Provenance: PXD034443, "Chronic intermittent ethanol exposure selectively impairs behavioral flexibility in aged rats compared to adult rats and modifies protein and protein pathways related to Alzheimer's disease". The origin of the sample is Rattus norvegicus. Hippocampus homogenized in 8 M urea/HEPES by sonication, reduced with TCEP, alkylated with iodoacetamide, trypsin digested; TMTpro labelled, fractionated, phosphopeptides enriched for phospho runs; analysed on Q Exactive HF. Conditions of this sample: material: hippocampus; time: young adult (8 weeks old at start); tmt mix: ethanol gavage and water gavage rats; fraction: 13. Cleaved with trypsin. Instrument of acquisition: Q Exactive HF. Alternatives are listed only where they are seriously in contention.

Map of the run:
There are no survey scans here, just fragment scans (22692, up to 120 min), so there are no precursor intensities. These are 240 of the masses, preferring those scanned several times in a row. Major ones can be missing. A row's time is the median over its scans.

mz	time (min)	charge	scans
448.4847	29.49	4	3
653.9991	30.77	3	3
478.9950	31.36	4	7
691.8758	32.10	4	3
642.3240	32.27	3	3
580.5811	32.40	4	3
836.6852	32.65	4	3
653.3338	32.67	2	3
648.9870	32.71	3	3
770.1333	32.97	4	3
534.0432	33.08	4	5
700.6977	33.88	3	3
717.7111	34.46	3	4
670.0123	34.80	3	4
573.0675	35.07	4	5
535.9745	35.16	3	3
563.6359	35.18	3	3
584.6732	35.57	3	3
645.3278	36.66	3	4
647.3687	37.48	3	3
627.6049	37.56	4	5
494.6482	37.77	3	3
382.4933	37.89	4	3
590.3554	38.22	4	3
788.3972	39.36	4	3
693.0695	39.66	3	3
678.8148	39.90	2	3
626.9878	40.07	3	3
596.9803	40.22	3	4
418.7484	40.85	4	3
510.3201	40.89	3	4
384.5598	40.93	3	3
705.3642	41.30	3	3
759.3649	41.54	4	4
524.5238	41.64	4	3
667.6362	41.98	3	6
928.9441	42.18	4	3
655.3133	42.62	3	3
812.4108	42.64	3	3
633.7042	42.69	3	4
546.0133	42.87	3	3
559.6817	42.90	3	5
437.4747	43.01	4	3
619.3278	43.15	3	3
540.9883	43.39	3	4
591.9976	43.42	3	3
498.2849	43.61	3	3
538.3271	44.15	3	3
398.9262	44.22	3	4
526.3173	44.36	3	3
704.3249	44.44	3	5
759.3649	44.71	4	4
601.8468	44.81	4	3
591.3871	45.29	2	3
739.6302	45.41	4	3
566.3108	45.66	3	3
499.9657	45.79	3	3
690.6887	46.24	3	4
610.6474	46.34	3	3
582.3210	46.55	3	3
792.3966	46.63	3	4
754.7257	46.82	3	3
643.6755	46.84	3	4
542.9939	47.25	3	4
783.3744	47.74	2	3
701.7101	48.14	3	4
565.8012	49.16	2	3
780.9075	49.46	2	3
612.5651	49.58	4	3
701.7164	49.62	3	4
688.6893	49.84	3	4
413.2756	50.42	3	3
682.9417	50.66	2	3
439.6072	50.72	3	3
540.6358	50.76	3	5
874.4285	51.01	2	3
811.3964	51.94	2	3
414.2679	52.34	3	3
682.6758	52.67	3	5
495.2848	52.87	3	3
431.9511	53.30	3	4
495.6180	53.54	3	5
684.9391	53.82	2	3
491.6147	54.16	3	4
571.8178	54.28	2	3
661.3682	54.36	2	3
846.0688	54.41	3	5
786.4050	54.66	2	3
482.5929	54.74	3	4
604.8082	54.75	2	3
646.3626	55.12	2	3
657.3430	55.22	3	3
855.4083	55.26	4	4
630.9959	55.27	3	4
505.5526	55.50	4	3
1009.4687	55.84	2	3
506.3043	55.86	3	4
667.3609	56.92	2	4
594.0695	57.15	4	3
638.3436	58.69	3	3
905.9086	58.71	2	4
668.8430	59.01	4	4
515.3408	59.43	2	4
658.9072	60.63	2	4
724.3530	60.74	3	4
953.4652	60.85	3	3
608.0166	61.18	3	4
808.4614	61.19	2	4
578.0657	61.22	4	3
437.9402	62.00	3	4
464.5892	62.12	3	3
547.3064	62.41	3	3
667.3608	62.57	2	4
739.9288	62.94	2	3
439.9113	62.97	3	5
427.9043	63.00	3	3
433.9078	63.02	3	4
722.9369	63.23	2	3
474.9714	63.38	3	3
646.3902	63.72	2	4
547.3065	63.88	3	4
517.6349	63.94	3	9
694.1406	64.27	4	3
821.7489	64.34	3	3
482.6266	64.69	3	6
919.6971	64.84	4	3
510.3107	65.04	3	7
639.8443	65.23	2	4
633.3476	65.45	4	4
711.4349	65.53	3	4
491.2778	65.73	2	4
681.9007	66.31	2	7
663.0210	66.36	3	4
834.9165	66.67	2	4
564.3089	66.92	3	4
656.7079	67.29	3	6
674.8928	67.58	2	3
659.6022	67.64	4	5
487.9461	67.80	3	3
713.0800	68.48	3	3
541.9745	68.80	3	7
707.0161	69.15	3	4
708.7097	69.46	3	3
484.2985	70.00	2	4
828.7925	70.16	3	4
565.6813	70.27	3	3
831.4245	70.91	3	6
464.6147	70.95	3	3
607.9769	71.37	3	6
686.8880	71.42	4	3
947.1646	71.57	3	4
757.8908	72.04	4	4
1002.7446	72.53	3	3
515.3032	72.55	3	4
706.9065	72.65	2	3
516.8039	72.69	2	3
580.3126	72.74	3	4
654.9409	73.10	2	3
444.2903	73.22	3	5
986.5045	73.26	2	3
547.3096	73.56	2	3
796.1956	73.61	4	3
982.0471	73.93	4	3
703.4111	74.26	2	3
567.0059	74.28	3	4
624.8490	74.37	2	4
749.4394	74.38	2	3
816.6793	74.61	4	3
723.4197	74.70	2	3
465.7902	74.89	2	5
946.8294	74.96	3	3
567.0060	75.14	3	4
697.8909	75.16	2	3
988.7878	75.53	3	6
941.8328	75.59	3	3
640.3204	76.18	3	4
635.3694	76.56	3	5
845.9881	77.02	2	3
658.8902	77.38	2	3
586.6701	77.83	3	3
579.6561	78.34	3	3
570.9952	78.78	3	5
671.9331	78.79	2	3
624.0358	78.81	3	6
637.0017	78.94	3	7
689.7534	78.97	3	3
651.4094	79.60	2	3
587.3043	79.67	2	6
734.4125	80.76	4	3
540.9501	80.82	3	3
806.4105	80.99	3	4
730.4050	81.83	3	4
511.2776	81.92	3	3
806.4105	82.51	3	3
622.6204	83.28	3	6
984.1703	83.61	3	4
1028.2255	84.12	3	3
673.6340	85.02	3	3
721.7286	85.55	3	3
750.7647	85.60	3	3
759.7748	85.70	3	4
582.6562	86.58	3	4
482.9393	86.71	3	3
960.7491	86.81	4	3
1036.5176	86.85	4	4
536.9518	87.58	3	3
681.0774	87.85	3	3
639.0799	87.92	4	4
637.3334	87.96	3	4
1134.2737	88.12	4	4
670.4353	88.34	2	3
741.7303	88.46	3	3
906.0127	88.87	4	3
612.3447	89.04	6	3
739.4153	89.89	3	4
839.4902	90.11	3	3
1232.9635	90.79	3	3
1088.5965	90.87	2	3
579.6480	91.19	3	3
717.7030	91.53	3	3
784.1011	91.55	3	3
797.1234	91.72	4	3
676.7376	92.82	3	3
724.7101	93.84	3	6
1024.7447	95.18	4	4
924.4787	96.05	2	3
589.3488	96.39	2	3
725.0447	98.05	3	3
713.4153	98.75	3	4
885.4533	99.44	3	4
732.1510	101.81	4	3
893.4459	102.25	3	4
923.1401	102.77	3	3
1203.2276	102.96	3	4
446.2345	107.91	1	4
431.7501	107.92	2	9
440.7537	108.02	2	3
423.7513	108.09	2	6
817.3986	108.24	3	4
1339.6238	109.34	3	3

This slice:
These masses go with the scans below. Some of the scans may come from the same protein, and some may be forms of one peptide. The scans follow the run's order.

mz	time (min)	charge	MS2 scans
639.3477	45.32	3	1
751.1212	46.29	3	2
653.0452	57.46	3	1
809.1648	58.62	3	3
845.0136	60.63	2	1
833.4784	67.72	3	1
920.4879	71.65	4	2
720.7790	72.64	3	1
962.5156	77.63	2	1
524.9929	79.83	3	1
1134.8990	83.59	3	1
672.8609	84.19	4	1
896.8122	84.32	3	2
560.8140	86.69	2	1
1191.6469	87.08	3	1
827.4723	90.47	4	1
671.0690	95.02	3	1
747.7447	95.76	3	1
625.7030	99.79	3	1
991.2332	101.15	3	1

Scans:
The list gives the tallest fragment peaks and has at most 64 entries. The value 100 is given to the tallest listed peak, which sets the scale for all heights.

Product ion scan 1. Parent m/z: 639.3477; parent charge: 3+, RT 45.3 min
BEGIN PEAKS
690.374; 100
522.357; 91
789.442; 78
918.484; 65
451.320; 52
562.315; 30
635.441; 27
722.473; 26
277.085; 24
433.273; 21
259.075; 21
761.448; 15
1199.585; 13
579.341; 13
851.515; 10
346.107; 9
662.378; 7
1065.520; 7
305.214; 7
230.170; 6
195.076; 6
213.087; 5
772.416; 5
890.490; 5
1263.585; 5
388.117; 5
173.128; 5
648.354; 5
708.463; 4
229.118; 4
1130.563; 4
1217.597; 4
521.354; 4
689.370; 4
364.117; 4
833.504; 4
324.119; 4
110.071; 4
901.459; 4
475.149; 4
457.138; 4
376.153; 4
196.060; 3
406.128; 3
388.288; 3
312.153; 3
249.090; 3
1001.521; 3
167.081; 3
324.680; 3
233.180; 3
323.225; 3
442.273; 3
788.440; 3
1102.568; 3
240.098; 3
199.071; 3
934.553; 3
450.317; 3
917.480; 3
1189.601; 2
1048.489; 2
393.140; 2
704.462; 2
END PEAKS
Rank 1: [TMTpro]-QEQVEM[Oxidation]ESLAK[TMTpro] [0.99]
Matched peaks:
  229.118 VE internal
  249.090 EM[Oxidation]-CO internal
  259.075 EM[Oxidation]-H2O internal
  277.085 EM[Oxidation] internal
  305.214 intact tag
  346.107 M[Oxidation]ES-H2O internal
  364.117 M[Oxidation]ES internal
  376.153 VEM[Oxidation] internal
  388.117 EM[Oxidation]E-H2O internal
  406.128 EM[Oxidation]E internal
  433.273 b1
  451.320 y1
  522.357 y2
  562.315 b2
  635.441 y3
  662.378 a3
  690.374 b3
  704.462 y4-H2O
  722.473 y4
  761.448 a4
  772.416 b4-NH3
  789.442 b4
  833.504 y5-H2O
  851.515 y5
  890.490 a5
  901.459 b5-NH3
  918.484 b5
  934.553 y6-CH4SO
  1001.521 b6-CH4SO
  1048.489 b6-NH3
  1065.520 b6
  1130.563 b7-CH4SO
  1217.597 b8-CH4SO
  1263.585 b8-H2O

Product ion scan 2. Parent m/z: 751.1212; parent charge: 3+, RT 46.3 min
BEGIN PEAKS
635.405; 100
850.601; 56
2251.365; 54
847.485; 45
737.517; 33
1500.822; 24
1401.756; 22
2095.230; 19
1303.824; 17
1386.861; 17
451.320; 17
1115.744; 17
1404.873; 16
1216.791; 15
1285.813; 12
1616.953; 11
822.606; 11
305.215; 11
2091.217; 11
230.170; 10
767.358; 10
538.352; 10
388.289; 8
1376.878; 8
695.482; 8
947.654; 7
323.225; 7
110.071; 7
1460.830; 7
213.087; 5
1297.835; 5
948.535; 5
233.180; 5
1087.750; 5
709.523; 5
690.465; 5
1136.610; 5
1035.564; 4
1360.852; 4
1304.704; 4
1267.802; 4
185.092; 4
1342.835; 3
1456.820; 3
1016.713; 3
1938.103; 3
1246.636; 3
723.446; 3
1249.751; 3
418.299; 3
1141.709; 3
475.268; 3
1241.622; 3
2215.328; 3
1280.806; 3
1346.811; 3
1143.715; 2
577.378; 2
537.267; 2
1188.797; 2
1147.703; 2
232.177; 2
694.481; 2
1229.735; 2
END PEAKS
Rank 1: [TMTpro]-K[TMTpro]LPPATSTPDPSK[TMTpro] [0.99]
Matched peaks:
  185.092 PS internal
  213.087 PD internal
  305.215 intact tag
  451.320 y1
  538.352 y2
  635.405 y3
  709.523 a1
  737.517 b1
  822.606 a2
  847.485 y5
  850.601 b2
  947.654 b3
  948.535 y6
  1035.564 y7
  1087.750 a5
  1115.744 b5
  1136.610 y8
  1188.797 a6
  1216.791 b6
  1285.813 b7-H2O
  1303.824 b7
  1304.704 y10
  1376.878 a8
  1386.861 b8-H2O
  1401.756 y11
  1404.873 b8
  1616.953 b10

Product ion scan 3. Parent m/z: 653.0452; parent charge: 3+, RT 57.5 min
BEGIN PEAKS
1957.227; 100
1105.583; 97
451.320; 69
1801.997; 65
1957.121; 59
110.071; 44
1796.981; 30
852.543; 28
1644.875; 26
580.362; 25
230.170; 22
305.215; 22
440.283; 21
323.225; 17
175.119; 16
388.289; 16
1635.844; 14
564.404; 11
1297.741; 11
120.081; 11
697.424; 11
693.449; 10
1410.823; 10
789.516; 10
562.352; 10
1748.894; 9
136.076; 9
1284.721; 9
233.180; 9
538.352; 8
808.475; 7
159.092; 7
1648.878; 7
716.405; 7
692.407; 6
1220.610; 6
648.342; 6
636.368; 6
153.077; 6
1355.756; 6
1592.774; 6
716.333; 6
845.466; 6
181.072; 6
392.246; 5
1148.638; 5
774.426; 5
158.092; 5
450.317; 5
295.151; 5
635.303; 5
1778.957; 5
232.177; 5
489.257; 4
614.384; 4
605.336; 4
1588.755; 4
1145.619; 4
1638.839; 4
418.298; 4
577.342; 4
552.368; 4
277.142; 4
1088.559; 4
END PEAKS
Rank 1: [TMTpro]-K[TMTpro]DPYANLMLQR [0.99]
Matched peaks:
  136.076 imm. Y
  158.092 y1-NH3
  175.119 y1
  305.215 intact tag
  774.426 y6
  845.466 y7
  852.543 b2
  1088.559 y9-NH3
  1105.583 y9
  1220.610 y10
  1297.741 b6
  1410.823 b7
  1957.121 precursor

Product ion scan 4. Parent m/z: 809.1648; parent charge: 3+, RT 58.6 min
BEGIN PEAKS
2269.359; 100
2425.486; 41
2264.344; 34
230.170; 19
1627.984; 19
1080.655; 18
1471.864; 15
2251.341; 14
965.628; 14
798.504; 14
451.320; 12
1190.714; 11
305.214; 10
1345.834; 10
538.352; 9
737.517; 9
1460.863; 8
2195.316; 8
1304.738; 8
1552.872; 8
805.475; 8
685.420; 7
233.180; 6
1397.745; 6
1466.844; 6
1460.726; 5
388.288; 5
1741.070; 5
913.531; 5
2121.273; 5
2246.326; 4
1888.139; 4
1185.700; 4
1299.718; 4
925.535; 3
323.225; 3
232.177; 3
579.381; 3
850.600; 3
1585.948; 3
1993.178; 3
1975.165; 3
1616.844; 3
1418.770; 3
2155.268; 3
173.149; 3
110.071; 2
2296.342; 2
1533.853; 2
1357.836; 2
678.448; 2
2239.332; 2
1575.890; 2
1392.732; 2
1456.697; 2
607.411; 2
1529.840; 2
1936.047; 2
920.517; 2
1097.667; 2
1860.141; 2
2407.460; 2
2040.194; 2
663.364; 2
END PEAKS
Rank 1: [TMTpro]-K[TMTpro]LDDK[TMTpro]DLFSK[TMTpro] [0.99]
Matched peaks:
  305.214 intact tag
  451.320 y1
  538.352 y2
  663.364 DDK[TMTpro] internal
  685.420 y3
  737.517 b1
  798.504 y4
  850.600 b2
  913.531 y5
  965.628 b3
  1080.655 b4
  1345.834 y6
  1460.863 y7
  1575.890 y8
  1627.984 b6
  1741.070 b7
  1860.141 a8
  1888.139 b8
  1975.165 b9
  2425.486 precursor

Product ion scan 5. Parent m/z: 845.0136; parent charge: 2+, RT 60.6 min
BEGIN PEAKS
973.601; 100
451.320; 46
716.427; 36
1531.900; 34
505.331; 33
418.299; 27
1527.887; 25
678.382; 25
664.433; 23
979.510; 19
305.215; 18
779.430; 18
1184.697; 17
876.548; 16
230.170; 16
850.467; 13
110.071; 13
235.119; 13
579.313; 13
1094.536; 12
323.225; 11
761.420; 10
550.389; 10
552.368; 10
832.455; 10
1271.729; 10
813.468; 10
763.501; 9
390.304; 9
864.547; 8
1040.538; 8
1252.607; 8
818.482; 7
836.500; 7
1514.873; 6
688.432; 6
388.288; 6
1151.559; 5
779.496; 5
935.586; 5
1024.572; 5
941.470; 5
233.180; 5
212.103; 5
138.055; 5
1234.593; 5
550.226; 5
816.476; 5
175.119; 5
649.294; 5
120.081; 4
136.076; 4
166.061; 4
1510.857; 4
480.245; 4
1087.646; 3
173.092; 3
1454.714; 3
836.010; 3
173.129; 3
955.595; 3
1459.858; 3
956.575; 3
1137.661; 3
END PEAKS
Rank 1: [TMTpro]-LSPNPPNLTK[TMTpro] [0.99]
Matched peaks:
  212.103 PN internal
  305.215 intact tag
  390.304 a1
  418.299 b1
  451.320 y1
  505.331 b2
  552.368 y2
  688.432 a4
  716.427 b4
  779.496 y4
  836.010 precursor-H2O²⁺
  836.500 precursor-NH3²⁺
  876.548 y5
  955.595 y6-H2O
  956.575 y6-NH3
  973.601 y6
  1024.572 b7
  1087.646 y7
  1137.661 b8
  1184.697 y8
  1271.729 y9

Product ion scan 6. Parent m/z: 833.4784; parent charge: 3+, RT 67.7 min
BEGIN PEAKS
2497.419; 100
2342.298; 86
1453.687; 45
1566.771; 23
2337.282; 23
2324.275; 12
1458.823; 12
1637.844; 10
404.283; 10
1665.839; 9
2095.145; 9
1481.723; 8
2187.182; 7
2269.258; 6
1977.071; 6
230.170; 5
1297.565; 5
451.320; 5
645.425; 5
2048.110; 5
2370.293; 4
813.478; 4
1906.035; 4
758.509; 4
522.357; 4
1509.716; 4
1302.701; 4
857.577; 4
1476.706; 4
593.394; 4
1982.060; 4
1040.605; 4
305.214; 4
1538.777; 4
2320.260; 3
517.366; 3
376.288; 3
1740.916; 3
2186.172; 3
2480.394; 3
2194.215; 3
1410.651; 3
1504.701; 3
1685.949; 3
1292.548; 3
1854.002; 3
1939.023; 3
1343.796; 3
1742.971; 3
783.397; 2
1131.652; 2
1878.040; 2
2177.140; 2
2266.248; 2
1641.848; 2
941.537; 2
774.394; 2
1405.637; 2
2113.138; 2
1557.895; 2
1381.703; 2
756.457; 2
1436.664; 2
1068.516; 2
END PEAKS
Rank 1: [TMTpro]-VLQIVTNRDDVQGYAAK[TMTpro] [0.99]
Matched peaks:
  305.214 intact tag
  376.288 a1
  404.283 b1
  451.320 y1
  517.366 b2
  522.357 y2
  593.394 y3
  645.425 b3
  756.457 y4
  758.509 b4
  813.478 y5
  857.577 b5
  941.537 y6
  1040.605 y7
  1343.796 b9
  1458.823 b10
  1557.895 b11
  1641.848 y12
  1685.949 b12
  1740.916 y13
  1742.971 b13
  1854.002 y14
  1878.040 a14
  1906.035 b14
  1977.071 b15
  1982.060 y15
  2048.110 b16
  2095.145 y16

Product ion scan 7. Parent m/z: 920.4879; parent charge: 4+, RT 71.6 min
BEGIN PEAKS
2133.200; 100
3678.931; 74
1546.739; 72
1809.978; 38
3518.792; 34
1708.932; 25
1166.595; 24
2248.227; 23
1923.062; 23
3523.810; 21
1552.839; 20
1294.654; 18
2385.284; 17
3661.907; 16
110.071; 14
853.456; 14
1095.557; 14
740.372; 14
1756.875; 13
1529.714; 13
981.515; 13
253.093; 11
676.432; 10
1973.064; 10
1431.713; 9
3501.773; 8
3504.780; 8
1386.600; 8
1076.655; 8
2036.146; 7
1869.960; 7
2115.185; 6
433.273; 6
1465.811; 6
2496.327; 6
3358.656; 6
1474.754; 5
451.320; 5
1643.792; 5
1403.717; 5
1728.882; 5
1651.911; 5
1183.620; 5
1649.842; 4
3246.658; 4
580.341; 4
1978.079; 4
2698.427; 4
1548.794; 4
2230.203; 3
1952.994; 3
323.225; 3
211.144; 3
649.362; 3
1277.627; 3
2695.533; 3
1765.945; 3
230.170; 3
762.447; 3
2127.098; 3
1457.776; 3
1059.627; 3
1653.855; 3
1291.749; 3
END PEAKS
Rank 1: [TMTpro]-QFC[Carbamidomethyl]LQNAQHDPLLTGVSSSTNPFRPQK[TMTpro] [0.99]
Matched peaks:
  110.071 imm. H
  211.144 PL internal
  253.093 HD internal
  433.273 b1
  451.320 y1
  580.341 b2
  676.432 y3
  740.372 b3
  853.456 b4
  981.515 b5
  1059.627 y6-NH3
  1076.655 y6
  1095.557 b6
  1166.595 b7
  1277.627 b8-NH3
  1291.749 y8
  1294.654 b8
  1403.717 a9
  1431.713 b9
  1465.811 y10
  1529.714 b10-NH3
  1546.739 b10
  1552.839 y11
  1643.792 b11
  1651.911 y12
  1708.932 y13
  1728.882 a12
  1756.875 b12
  1809.978 y14
  1869.960 b13
  1923.062 y15
  1952.994 b14-H2O
  2036.146 y16
  2115.185 y17-H2O
  2127.098 b16
  2133.200 y17
  2230.203 y18-H2O
  2248.227 y18
  2385.284 y19
  2496.327 y20-NH3
  2698.427 y22
  3246.658 y26
  3678.931 precursor

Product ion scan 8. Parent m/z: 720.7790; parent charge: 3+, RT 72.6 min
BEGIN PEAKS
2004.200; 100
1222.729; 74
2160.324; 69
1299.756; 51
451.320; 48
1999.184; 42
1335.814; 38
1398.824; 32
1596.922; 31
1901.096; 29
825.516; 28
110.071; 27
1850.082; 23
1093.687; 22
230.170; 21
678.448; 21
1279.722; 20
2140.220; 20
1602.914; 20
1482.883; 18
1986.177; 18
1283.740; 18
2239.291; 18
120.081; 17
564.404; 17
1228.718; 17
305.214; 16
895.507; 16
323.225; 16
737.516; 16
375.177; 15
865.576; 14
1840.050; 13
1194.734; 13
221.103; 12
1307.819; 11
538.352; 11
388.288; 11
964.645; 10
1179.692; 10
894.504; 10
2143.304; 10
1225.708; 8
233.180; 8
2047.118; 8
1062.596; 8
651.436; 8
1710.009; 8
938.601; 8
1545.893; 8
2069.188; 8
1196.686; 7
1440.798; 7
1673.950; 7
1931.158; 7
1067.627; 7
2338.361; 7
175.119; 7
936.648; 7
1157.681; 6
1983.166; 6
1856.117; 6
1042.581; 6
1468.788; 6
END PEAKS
Rank 1: [TMTpro]-K[TMTpro]QVEEIFNLK[TMTpro] [0.99]
Matched peaks:
  120.081 imm. F
  305.214 intact tag
  451.320 y1
  564.404 y2
  678.448 y3
  737.516 b1
  825.516 y4
  865.576 b2
  936.648 a3
  938.601 y5
  964.645 b3
  1093.687 b4
  1194.734 a5
  1196.686 y7
  1222.729 b5
  1307.819 a6
  1335.814 b6
  1482.883 b7
  1596.922 b8
  1710.009 b9
  2160.324 precursor

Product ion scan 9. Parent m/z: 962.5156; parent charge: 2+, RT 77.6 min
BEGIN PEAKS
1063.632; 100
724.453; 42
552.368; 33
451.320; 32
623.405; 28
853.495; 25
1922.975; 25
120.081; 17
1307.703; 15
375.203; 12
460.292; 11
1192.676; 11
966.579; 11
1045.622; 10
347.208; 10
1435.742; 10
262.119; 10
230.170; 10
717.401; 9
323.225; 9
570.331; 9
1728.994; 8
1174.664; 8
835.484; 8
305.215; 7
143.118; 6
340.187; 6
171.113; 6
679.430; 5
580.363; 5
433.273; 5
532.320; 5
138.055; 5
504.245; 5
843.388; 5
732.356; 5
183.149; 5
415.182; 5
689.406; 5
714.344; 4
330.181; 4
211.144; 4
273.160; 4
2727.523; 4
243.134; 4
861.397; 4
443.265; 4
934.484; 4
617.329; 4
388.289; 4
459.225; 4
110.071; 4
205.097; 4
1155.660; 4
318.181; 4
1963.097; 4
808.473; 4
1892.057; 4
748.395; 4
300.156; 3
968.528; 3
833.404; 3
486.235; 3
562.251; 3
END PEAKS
Rank 1: LGFGLEDEPLETATK[TMTpro] [0.90]; else LGFGELDEPLETATK[TMTpro] [0.05]
Matched peaks, assuming the first:
  120.081 imm. F
  143.118 a2
  171.113 b2
  183.149 PL-CO internal
  205.097 GF internal
  211.144 PL internal
  243.134 LE internal
  262.119 GFG internal
  300.156 GLE internal
  305.215 intact tag
  318.181 b3
  340.187 EPL internal
  347.208 a4
  375.203 b4
  415.182 GLED internal
  451.320 y1
  532.320 y7²⁺
  552.368 y2
  617.329 b6
  623.405 y3
  714.344 b7-H2O
  724.453 y4
  732.356 b7
  833.404 a8
  835.484 y5-H2O
  843.388 b8-H2O
  853.495 y5
  861.397 b8
  966.579 y6
  1045.622 y7-H2O
  1063.632 y7
  1174.664 y8-H2O
  1192.676 y8
  1307.703 y9

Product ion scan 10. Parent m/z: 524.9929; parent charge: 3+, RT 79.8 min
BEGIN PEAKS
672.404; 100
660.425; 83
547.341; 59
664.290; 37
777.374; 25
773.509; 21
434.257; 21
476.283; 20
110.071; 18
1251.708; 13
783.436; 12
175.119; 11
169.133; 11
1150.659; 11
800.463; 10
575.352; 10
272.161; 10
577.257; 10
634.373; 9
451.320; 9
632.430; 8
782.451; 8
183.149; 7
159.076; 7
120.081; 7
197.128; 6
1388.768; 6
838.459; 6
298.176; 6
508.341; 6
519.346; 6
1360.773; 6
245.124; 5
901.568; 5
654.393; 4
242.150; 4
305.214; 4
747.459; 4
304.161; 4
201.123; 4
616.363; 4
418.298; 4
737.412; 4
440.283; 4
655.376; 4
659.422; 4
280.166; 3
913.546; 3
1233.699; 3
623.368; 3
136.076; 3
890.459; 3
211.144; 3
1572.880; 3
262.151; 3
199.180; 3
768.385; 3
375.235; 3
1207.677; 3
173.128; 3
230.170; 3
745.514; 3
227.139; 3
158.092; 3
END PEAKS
Rank 1: [TMTpro]-ELLLQPVTISR [0.99]
Matched peaks:
  158.092 y1-NH3
  169.133 PV-CO internal
  173.128 VT-CO internal
  175.119 y1
  197.128 PV internal
  201.123 VT internal
  242.150 LQ internal
  245.124 y2-NH3
  262.151 y2
  280.166 PVT-H2O internal
  298.176 PVT internal
  305.214 intact tag
  375.235 y3
  434.257 b1
  476.283 y4
  519.346 a2
  547.341 b2
  575.352 y5
  632.430 a3
  654.393 y6-H2O
  655.376 y6-NH3
  660.425 b3
  672.404 y6
  745.514 a4
  773.509 b4
  782.451 y7-H2O
  783.436 y7-NH3
  800.463 y7
  901.568 b5
  913.546 y8

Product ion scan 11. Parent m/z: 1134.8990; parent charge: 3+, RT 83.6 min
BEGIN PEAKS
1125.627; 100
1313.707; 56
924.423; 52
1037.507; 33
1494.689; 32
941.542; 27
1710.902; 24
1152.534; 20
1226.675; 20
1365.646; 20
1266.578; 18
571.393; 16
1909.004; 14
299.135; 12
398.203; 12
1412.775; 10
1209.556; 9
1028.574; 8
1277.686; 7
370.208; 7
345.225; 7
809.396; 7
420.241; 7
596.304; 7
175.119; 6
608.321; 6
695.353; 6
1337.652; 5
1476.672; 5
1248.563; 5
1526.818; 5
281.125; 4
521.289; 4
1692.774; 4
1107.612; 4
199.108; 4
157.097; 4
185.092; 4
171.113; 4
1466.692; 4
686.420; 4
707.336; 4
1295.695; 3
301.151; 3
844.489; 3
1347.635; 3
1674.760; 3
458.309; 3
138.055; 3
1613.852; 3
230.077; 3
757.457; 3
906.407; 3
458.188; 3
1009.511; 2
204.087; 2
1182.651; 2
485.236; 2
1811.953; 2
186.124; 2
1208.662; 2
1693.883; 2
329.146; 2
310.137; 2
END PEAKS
Rank 1: [TMTpro]-DTSSNDIN[Deamidated]GGVEPTPSNVSTPSPSADLLGLR [0.99]
Matched peaks:
  157.097 GV internal
  171.113 LG internal
  175.119 y1
  185.092 PS internal
  199.108 PT internal
  230.077 ND internal
  281.125 PSN-H2O internal
  299.135 PSN internal
  301.151 SNV internal
  329.146 N[Deamidated]GGV internal
  345.225 y3
  398.203 PSNV internal
  420.241 b1
  458.188 NDIN[Deamidated] internal
  458.309 y4
  485.236 PSNVS internal
  521.289 b2
  571.393 y5
  596.304 PTPSNV internal
  608.321 b3
  686.420 y6
  695.353 b4
  757.457 y7
  809.396 b5
  844.489 y8
  906.407 b6-H2O
  924.423 b6
  941.542 y9
  1009.511 a7
  1028.574 y10
  1037.507 b7
  1107.612 y11-H2O
  1125.627 y11
  1152.534 b8
  1208.662 y12-H2O
  1209.556 b9
  1226.675 y12
  1248.563 b10-H2O
  1266.578 b10
  1295.695 y13-H2O
  1313.707 y13
  1337.652 a11
  1347.635 b11-H2O
  1365.646 b11
  1412.775 y14
  1466.692 a12
  1476.672 b12-H2O
  1494.689 b12
  1526.818 y15
  1613.852 y16
  1692.774 b14
  1693.883 y17-NH3
  1710.902 y17
  1811.953 y18
  1909.004 y19

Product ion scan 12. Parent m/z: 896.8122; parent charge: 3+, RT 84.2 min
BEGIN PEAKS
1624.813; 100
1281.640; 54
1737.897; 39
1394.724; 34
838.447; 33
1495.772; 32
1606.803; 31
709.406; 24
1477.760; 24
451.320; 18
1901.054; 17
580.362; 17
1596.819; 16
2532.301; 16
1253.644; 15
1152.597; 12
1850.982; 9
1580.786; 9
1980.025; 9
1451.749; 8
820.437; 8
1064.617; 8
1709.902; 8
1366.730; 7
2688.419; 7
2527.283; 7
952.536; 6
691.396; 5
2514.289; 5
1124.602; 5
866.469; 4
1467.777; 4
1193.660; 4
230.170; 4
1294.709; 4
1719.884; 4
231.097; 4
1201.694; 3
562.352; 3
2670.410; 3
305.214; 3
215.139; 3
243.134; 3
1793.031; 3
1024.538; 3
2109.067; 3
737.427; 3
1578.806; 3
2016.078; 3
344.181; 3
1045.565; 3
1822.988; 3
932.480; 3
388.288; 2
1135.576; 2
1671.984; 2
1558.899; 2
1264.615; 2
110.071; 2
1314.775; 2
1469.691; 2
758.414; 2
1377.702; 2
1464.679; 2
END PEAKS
Rank 1: [TMTpro]-RFEETGQELTELLEEEK[TMTpro] [0.99]
Matched peaks:
  215.139 LT internal
  231.097 ET internal
  243.134 EL internal
  305.214 intact tag
  344.181 ELT internal
  451.320 y1
  562.352 y2-H2O
  580.362 y2
  691.396 y3-H2O
  709.406 y3
  737.427 b3
  820.437 y4-H2O
  838.447 y4
  866.469 b4
  1024.538 b6
  1064.617 y6
  1124.602 a7
  1135.576 b7-NH3
  1152.597 b7
  1193.660 y7
  1253.644 a8
  1264.615 b8-NH3
  1281.640 b8
  1294.709 y8
  1366.730 a9
  1377.702 b9-NH3
  1394.724 b9
  1467.777 a10
  1477.760 b10-H2O
  1495.772 b10
  1596.819 a11
  1606.803 b11-H2O
  1624.813 b11
  1709.902 a12
  1719.884 b12-H2O
  1737.897 b12
  1822.988 a13
  1850.982 b13
  1980.025 b14
  2109.067 b15
  2688.419 precursor

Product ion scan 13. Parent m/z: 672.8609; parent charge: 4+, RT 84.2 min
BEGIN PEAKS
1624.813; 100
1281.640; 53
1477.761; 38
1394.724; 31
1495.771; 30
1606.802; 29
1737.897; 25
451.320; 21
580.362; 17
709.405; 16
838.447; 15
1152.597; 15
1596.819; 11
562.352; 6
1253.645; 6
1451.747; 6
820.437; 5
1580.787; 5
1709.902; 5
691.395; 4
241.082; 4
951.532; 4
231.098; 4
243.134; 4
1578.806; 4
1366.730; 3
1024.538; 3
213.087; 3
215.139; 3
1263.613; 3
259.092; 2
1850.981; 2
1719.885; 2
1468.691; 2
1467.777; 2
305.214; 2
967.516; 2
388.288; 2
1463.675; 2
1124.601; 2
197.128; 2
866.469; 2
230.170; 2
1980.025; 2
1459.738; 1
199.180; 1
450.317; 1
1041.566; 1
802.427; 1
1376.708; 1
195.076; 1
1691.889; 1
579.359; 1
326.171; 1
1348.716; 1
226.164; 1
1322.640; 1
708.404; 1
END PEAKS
The same neutral mass as scan 12, at another charge and at about the same time. The peaks in common include that scan's b11, b12, b13, b14, y1, y2, y3 and y4.
Rank 1: [TMTpro]-RFEETGQELTELLEEEK[TMTpro] [0.99]
Matched peaks:
  197.128 LT-H2O internal
  213.087 ET-H2O internal
  215.139 LT internal
  226.164 y1²⁺
  231.098 ET internal
  241.082 EE-H2O internal
  243.134 EL internal
  259.092 EE internal
  305.214 intact tag
  451.320 y1
  562.352 y2-H2O
  580.362 y2
  691.395 y3-H2O
  709.405 y3
  820.437 y4-H2O
  838.447 y4
  866.469 b4
  951.532 y5
  967.516 b5
  1024.538 b6
  1124.601 a7
  1152.597 b7
  1253.645 a8
  1281.640 b8
  1366.730 a9
  1376.708 b9-H2O
  1394.724 b9
  1467.777 a10
  1477.761 b10-H2O
  1495.771 b10
  1596.819 a11
  1606.802 b11-H2O
  1624.813 b11
  1709.902 a12
  1719.885 b12-H2O
  1737.897 b12
  1850.981 b13
  1980.025 b14

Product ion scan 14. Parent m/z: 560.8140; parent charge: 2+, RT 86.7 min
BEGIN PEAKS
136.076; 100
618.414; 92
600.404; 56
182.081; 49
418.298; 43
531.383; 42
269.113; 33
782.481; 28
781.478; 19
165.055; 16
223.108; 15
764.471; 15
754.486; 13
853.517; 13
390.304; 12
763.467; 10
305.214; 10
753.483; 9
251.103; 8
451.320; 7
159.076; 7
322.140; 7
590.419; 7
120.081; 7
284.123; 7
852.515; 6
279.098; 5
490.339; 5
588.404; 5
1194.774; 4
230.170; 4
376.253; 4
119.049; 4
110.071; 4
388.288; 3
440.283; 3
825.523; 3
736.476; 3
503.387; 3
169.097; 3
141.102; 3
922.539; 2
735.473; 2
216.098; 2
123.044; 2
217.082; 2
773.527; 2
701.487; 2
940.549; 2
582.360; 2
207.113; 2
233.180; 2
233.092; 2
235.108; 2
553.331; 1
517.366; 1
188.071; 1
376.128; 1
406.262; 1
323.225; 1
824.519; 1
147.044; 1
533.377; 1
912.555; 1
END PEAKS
Rank 1: [TMTpro]-LLSYASY [0.99]
Matched peaks:
  136.076 imm. Y
  159.076 AS internal
  182.081 y1
  207.113 YA-CO internal
  235.108 YA internal
  251.103 y2-H2O
  269.113 y2
  305.214 intact tag
  322.140 y3-H2O
  390.304 a1
  418.298 b1
  503.387 a2
  531.383 b2
  590.419 a3
  600.404 b3-H2O
  618.414 b3
  753.483 a4
  763.467 b4-H2O
  781.478 b4
  824.519 a5
  852.515 b5

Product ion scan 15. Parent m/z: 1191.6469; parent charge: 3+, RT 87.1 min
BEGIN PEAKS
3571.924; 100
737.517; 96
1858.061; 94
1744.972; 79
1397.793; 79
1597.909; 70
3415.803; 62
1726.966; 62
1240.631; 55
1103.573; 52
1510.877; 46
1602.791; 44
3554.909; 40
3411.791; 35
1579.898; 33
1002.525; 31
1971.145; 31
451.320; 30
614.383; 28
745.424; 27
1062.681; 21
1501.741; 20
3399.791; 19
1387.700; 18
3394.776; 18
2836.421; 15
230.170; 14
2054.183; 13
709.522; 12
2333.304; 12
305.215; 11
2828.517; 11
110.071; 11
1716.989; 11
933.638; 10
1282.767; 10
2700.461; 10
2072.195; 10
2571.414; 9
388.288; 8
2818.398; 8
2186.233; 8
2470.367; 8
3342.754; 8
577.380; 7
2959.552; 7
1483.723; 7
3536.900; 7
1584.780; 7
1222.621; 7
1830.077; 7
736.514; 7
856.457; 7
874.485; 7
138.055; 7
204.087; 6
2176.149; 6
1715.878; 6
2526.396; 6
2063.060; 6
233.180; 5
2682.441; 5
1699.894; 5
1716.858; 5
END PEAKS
Rank 1: [TMTpro]-K[TMTpro]PVEGYDISFLITNFHTEQMYK[TMTpro] [0.99]
Matched peaks:
  110.071 imm. H
  305.215 intact tag
  451.320 y1
  614.383 y2
  709.522 a1
  737.517 b1
  745.424 y3
  856.457 y4-NH3
  933.638 b3
  1002.525 y5
  1062.681 b4
  1103.573 y6
  1222.621 y7-H2O
  1240.631 y7
  1282.767 b6
  1387.700 y8
  1397.793 b7
  1483.723 y9-H2O
  1501.741 y9
  1510.877 b8
  1579.898 b9-H2O
  1584.780 y10-H2O
  1597.909 b9
  1602.791 y10
  1715.878 y11
  1716.989 a10
  1726.966 b10-H2O
  1744.972 b10
  1830.077 a11
  1858.061 b11
  1971.145 b12
  2054.183 b13-H2O
  2063.060 y14
  2072.195 b13
  2176.149 y15
  2186.233 b14
  2333.304 b15
  2470.367 b16
  2571.414 b17
  2682.441 b18-H2O
  2700.461 b18
  2818.398 y21-H2O
  2828.517 b19
  2836.421 y21
  2959.552 b20

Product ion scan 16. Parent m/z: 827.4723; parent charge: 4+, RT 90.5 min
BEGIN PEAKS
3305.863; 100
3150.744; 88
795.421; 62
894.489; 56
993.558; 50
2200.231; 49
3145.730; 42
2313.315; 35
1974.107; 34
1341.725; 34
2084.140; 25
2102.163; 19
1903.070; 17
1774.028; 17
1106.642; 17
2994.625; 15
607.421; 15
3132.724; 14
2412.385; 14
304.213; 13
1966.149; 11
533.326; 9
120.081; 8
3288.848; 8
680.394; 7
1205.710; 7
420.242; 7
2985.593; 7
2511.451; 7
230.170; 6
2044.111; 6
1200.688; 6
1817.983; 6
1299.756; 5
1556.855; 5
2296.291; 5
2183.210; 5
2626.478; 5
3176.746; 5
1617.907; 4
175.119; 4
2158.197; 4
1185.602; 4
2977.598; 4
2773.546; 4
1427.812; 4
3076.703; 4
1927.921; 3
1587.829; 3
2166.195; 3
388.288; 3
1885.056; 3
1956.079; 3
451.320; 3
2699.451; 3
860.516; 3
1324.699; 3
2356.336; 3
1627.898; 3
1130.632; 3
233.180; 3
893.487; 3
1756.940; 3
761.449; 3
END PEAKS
Rank 1: [TMTpro]-DLFDVVIVQAEK[TMTpro]PNFFNDK[TMTpro]R [0.99]
Matched peaks:
  120.081 imm. F
  175.119 y1
  304.213 y2²⁺
  420.242 b1
  533.326 b2
  607.421 y2
  680.394 b3
  761.449 QAEK[TMTpro] internal
  795.421 b4
  894.489 b5
  993.558 b6
  1106.642 b7
  1130.632 y6
  1205.710 b8
  1324.699 y8-NH3
  1341.725 y8
  1774.028 y9
  1885.056 y10-H2O
  1903.070 y10
  1956.079 y11-H2O
  1966.149 b12
  1974.107 y11
  2084.140 y12-H2O
  2102.163 y12
  2183.210 y13-H2O
  2296.291 y14-H2O

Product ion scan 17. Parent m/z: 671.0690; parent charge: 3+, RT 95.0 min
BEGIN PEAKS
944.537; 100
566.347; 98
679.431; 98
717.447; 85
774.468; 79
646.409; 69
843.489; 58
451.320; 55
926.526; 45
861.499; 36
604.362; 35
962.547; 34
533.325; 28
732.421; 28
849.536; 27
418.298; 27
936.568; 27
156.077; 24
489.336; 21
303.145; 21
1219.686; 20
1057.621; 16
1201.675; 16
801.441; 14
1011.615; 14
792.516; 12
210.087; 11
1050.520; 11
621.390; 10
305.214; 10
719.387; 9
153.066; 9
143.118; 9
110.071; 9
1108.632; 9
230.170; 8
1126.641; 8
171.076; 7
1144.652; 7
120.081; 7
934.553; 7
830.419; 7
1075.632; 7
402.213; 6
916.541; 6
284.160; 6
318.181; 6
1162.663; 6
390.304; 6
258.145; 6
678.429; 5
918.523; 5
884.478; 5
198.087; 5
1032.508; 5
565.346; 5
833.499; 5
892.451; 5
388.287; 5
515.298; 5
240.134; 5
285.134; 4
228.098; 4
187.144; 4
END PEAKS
Rank 1: [TMTpro]-IDLAGSTLSGILDK[TMTpro] [0.99]
Matched peaks:
  240.134 LSG-H2O internal
  258.145 LSG internal
  305.214 intact tag
  390.304 a1
  418.298 b1
  451.320 y1
  533.325 b2
  566.347 y2
  646.409 b3
  679.431 y3
  717.447 b4
  774.468 b5
  792.516 y4
  833.499 a6
  843.489 b6-H2O
  849.536 y5
  861.499 b6
  934.553 a7
  936.568 y6
  944.537 b7-H2O
  962.547 b7
  1057.621 b8-H2O
  1075.632 b8
  1144.652 b9-H2O
  1162.663 b9
  1201.675 b10-H2O
  1219.686 b10

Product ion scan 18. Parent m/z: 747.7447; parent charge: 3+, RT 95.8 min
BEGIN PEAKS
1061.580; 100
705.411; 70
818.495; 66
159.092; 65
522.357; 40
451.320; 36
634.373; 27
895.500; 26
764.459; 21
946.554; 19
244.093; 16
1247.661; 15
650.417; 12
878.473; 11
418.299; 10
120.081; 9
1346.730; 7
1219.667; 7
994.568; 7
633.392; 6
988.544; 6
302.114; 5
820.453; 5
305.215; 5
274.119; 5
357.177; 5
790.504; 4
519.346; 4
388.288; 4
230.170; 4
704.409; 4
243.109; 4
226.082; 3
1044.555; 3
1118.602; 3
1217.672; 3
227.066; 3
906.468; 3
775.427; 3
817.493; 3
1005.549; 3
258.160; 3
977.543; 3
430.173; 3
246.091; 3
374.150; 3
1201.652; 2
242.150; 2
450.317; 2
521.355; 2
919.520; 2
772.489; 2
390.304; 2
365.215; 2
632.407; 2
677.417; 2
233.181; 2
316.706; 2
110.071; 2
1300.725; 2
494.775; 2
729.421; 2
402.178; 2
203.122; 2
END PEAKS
Rank 1: [TMTpro]-ITDAIQDWVMNQAK[TMTpro] [0.99]
Matched peaks:
  159.092 imm. W
  242.150 IQ internal
  243.109 NQ internal
  244.093 QD internal
  246.091 MN internal
  274.119 DW-CO internal
  302.114 DW internal
  305.215 intact tag
  357.177 IQD internal
  374.150 MNQ internal
  390.304 a1
  418.299 b1
  430.173 QDW internal
  451.320 y1
  519.346 b2
  522.357 y2
  632.407 y3-H2O
  633.392 y3-NH3
  634.373 b3
  650.417 y3
  677.417 a4
  705.411 b4
  764.459 y4
  790.504 a5
  818.495 b5
  878.473 y5-NH3
  895.500 y5
  946.554 b6
  977.543 y6-NH3
  994.568 y6
  1044.555 b7-NH3
  1061.580 b7
  1219.667 a8
  1247.661 b8
  1346.730 b9

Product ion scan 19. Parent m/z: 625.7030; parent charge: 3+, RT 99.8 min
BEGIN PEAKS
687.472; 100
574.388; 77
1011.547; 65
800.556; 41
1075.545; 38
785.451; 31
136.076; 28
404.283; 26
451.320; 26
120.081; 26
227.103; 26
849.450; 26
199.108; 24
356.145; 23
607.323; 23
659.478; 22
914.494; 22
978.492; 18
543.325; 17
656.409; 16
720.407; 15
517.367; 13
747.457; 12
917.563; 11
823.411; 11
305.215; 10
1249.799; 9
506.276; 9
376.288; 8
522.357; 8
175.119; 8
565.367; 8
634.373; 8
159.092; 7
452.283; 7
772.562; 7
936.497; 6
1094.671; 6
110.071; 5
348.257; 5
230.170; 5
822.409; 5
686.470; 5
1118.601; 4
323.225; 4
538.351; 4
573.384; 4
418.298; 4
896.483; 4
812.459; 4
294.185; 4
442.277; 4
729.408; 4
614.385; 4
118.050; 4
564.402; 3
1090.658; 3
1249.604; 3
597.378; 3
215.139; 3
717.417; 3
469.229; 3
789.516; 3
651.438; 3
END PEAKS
Rank 1: [TMTpro]-VLGLLPEEITAM[Oxidation]LR [0.99]
Matched peaks:
  175.119 y1
  199.108 PE-CO internal
  215.139 IT internal
  227.103 PE internal
  305.215 intact tag
  356.145 PEE internal
  376.288 a1
  404.283 b1
  442.277 y4-CH4SO
  469.229 LPEE internal
  506.276 y4
  517.367 b2
  543.325 y5-CH4SO
  574.388 b3
  607.323 y5
  656.409 y6-CH4SO
  659.478 a4
  687.472 b4
  720.407 y6
  772.562 a5
  785.451 y7-CH4SO
  800.556 b5
  849.450 y7
  914.494 y8-CH4SO
  978.492 y8
  1011.547 y9-CH4SO
  1075.545 y9

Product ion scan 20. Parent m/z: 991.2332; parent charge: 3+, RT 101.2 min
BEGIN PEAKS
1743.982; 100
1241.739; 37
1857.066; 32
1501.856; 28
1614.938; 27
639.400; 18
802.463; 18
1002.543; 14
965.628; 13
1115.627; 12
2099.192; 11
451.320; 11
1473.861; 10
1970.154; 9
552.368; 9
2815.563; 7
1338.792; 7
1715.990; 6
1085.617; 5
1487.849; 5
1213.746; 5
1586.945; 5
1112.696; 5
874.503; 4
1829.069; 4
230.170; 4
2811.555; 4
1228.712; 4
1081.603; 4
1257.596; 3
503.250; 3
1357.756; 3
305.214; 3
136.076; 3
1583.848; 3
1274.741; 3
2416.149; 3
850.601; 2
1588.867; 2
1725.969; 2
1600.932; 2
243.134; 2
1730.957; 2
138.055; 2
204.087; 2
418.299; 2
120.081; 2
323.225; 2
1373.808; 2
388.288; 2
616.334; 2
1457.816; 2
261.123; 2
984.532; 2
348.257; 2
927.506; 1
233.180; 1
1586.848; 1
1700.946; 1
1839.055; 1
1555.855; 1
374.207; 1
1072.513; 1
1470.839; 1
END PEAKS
Rank 1: [TMTpro]-LK[TMTpro]DFEPYLEILEAYSTK[TMTpro] [0.99]
Matched peaks:
  120.081 imm. F
  136.076 imm. Y
  243.134 LE internal
  261.123 PY internal
  305.214 intact tag
  374.207 PYL internal
  418.299 b1
  451.320 y1
  503.250 EPYL internal
  552.368 y2
  616.334 PYLEI internal
  639.400 y3
  802.463 y4
  850.601 b2
  965.628 b3
  984.532 y6-H2O
  1002.543 y6
  1085.617 b13²⁺
  1112.696 b4
  1115.627 y7
  1213.746 a5
  1228.712 y8
  1241.739 b5
  1338.792 b6
  1357.756 y9
  1470.839 y10
  1473.861 a7
  1501.856 b7
  1586.945 a8
  1614.938 b8
  1715.990 a9
  1725.969 b9-H2O
  1730.957 y12
  1743.982 b9
  1829.069 a10
  1839.055 b10-H2O
  1857.066 b10
  1970.154 b11
  2099.192 b12

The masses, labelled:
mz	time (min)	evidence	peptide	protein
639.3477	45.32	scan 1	[TMTpro]-QEQVEM[Oxidation]ESLAK[TMTpro]	Immt
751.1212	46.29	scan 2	[TMTpro]-K[TMTpro]LPPATSTPDPSK[TMTpro]	Sh3kbp1
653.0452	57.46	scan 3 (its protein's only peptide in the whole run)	[TMTpro]-K[TMTpro]DPYANLMLQR	Patl1 (rests on one peptide)
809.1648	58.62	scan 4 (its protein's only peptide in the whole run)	[TMTpro]-K[TMTpro]LDDK[TMTpro]DLFSK[TMTpro]	Cpne7 (rests on one peptide)
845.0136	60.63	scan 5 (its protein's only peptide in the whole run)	[TMTpro]-LSPNPPNLTK[TMTpro]	Smarca4 (rests on one peptide)
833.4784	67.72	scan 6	[TMTpro]-VLQIVTNRDDVQGYAAK[TMTpro]	Ap2a1
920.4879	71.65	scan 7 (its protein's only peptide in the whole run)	[TMTpro]-QFC[Carbamidomethyl]LQNAQHDPLLTGVSSSTNPFRPQK[TMTpro]	Gng5 (rests on one peptide)
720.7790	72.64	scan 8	[TMTpro]-K[TMTpro]QVEEIFNLK[TMTpro]	Gtf2i
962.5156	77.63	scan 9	LGFGLEDEPLETATK[TMTpro]	Erlin2
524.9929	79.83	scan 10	[TMTpro]-ELLLQPVTISR	Arpc4
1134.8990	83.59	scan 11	[TMTpro]-DTSSNDIN[Deamidated]GGVEPTPSNVSTPSPSADLLGLR	Ap2a1
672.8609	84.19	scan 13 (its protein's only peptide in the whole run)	[TMTpro]-RFEETGQELTELLEEEK[TMTpro]	Arl3 (rests on one peptide)
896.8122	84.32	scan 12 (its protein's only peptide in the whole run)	[TMTpro]-RFEETGQELTELLEEEK[TMTpro]	Arl3 (rests on one peptide)
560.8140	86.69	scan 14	[TMTpro]-LLSYASY	Immt
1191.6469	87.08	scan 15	[TMTpro]-K[TMTpro]PVEGYDISFLITNFHTEQMYK[TMTpro]	Arpc4
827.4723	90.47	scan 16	[TMTpro]-DLFDVVIVQAEK[TMTpro]PNFFNDK[TMTpro]R	Nt5dc3
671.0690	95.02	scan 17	[TMTpro]-IDLAGSTLSGILDK[TMTpro]	Sh3kbp1
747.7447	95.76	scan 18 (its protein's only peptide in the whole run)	[TMTpro]-ITDAIQDWVMNQAK[TMTpro]	Ctps2 (rests on one peptide)
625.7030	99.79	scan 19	[TMTpro]-VLGLLPEEITAM[Oxidation]LR	Myh14
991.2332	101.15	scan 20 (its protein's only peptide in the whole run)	[TMTpro]-LK[TMTpro]DFEPYLEILEAYSTK[TMTpro]	Sgpl1 (rests on one peptide)

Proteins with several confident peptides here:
- Scans 1 and 14: 2 peptides of MICOS complex subunit MIC60 (Immt, A0A8I6A9C1). These scans cover residues 196-206 and 691-697 of its 793 residues.
- Scans 2 and 17: 2 peptides of SH3 domain-containing kinase-binding protein 1 (Sh3kbp1, Q925Q9). These scans cover residues 291-303 and 483-496 of its 709 residues.
- Scans 6 and 11: 2 peptides of AP-2 complex subunit alpha (Ap2a1, D3ZUY8). These scans cover residues 465-481 and 634-664 of its 977 residues.
- Scans 10 and 15: 2 peptides of Actin-related protein 2/3 complex subunit 4 (Arpc4, A0ABK0LGG8). These scans cover residues 44-54 and 106-127 of its 174 residues.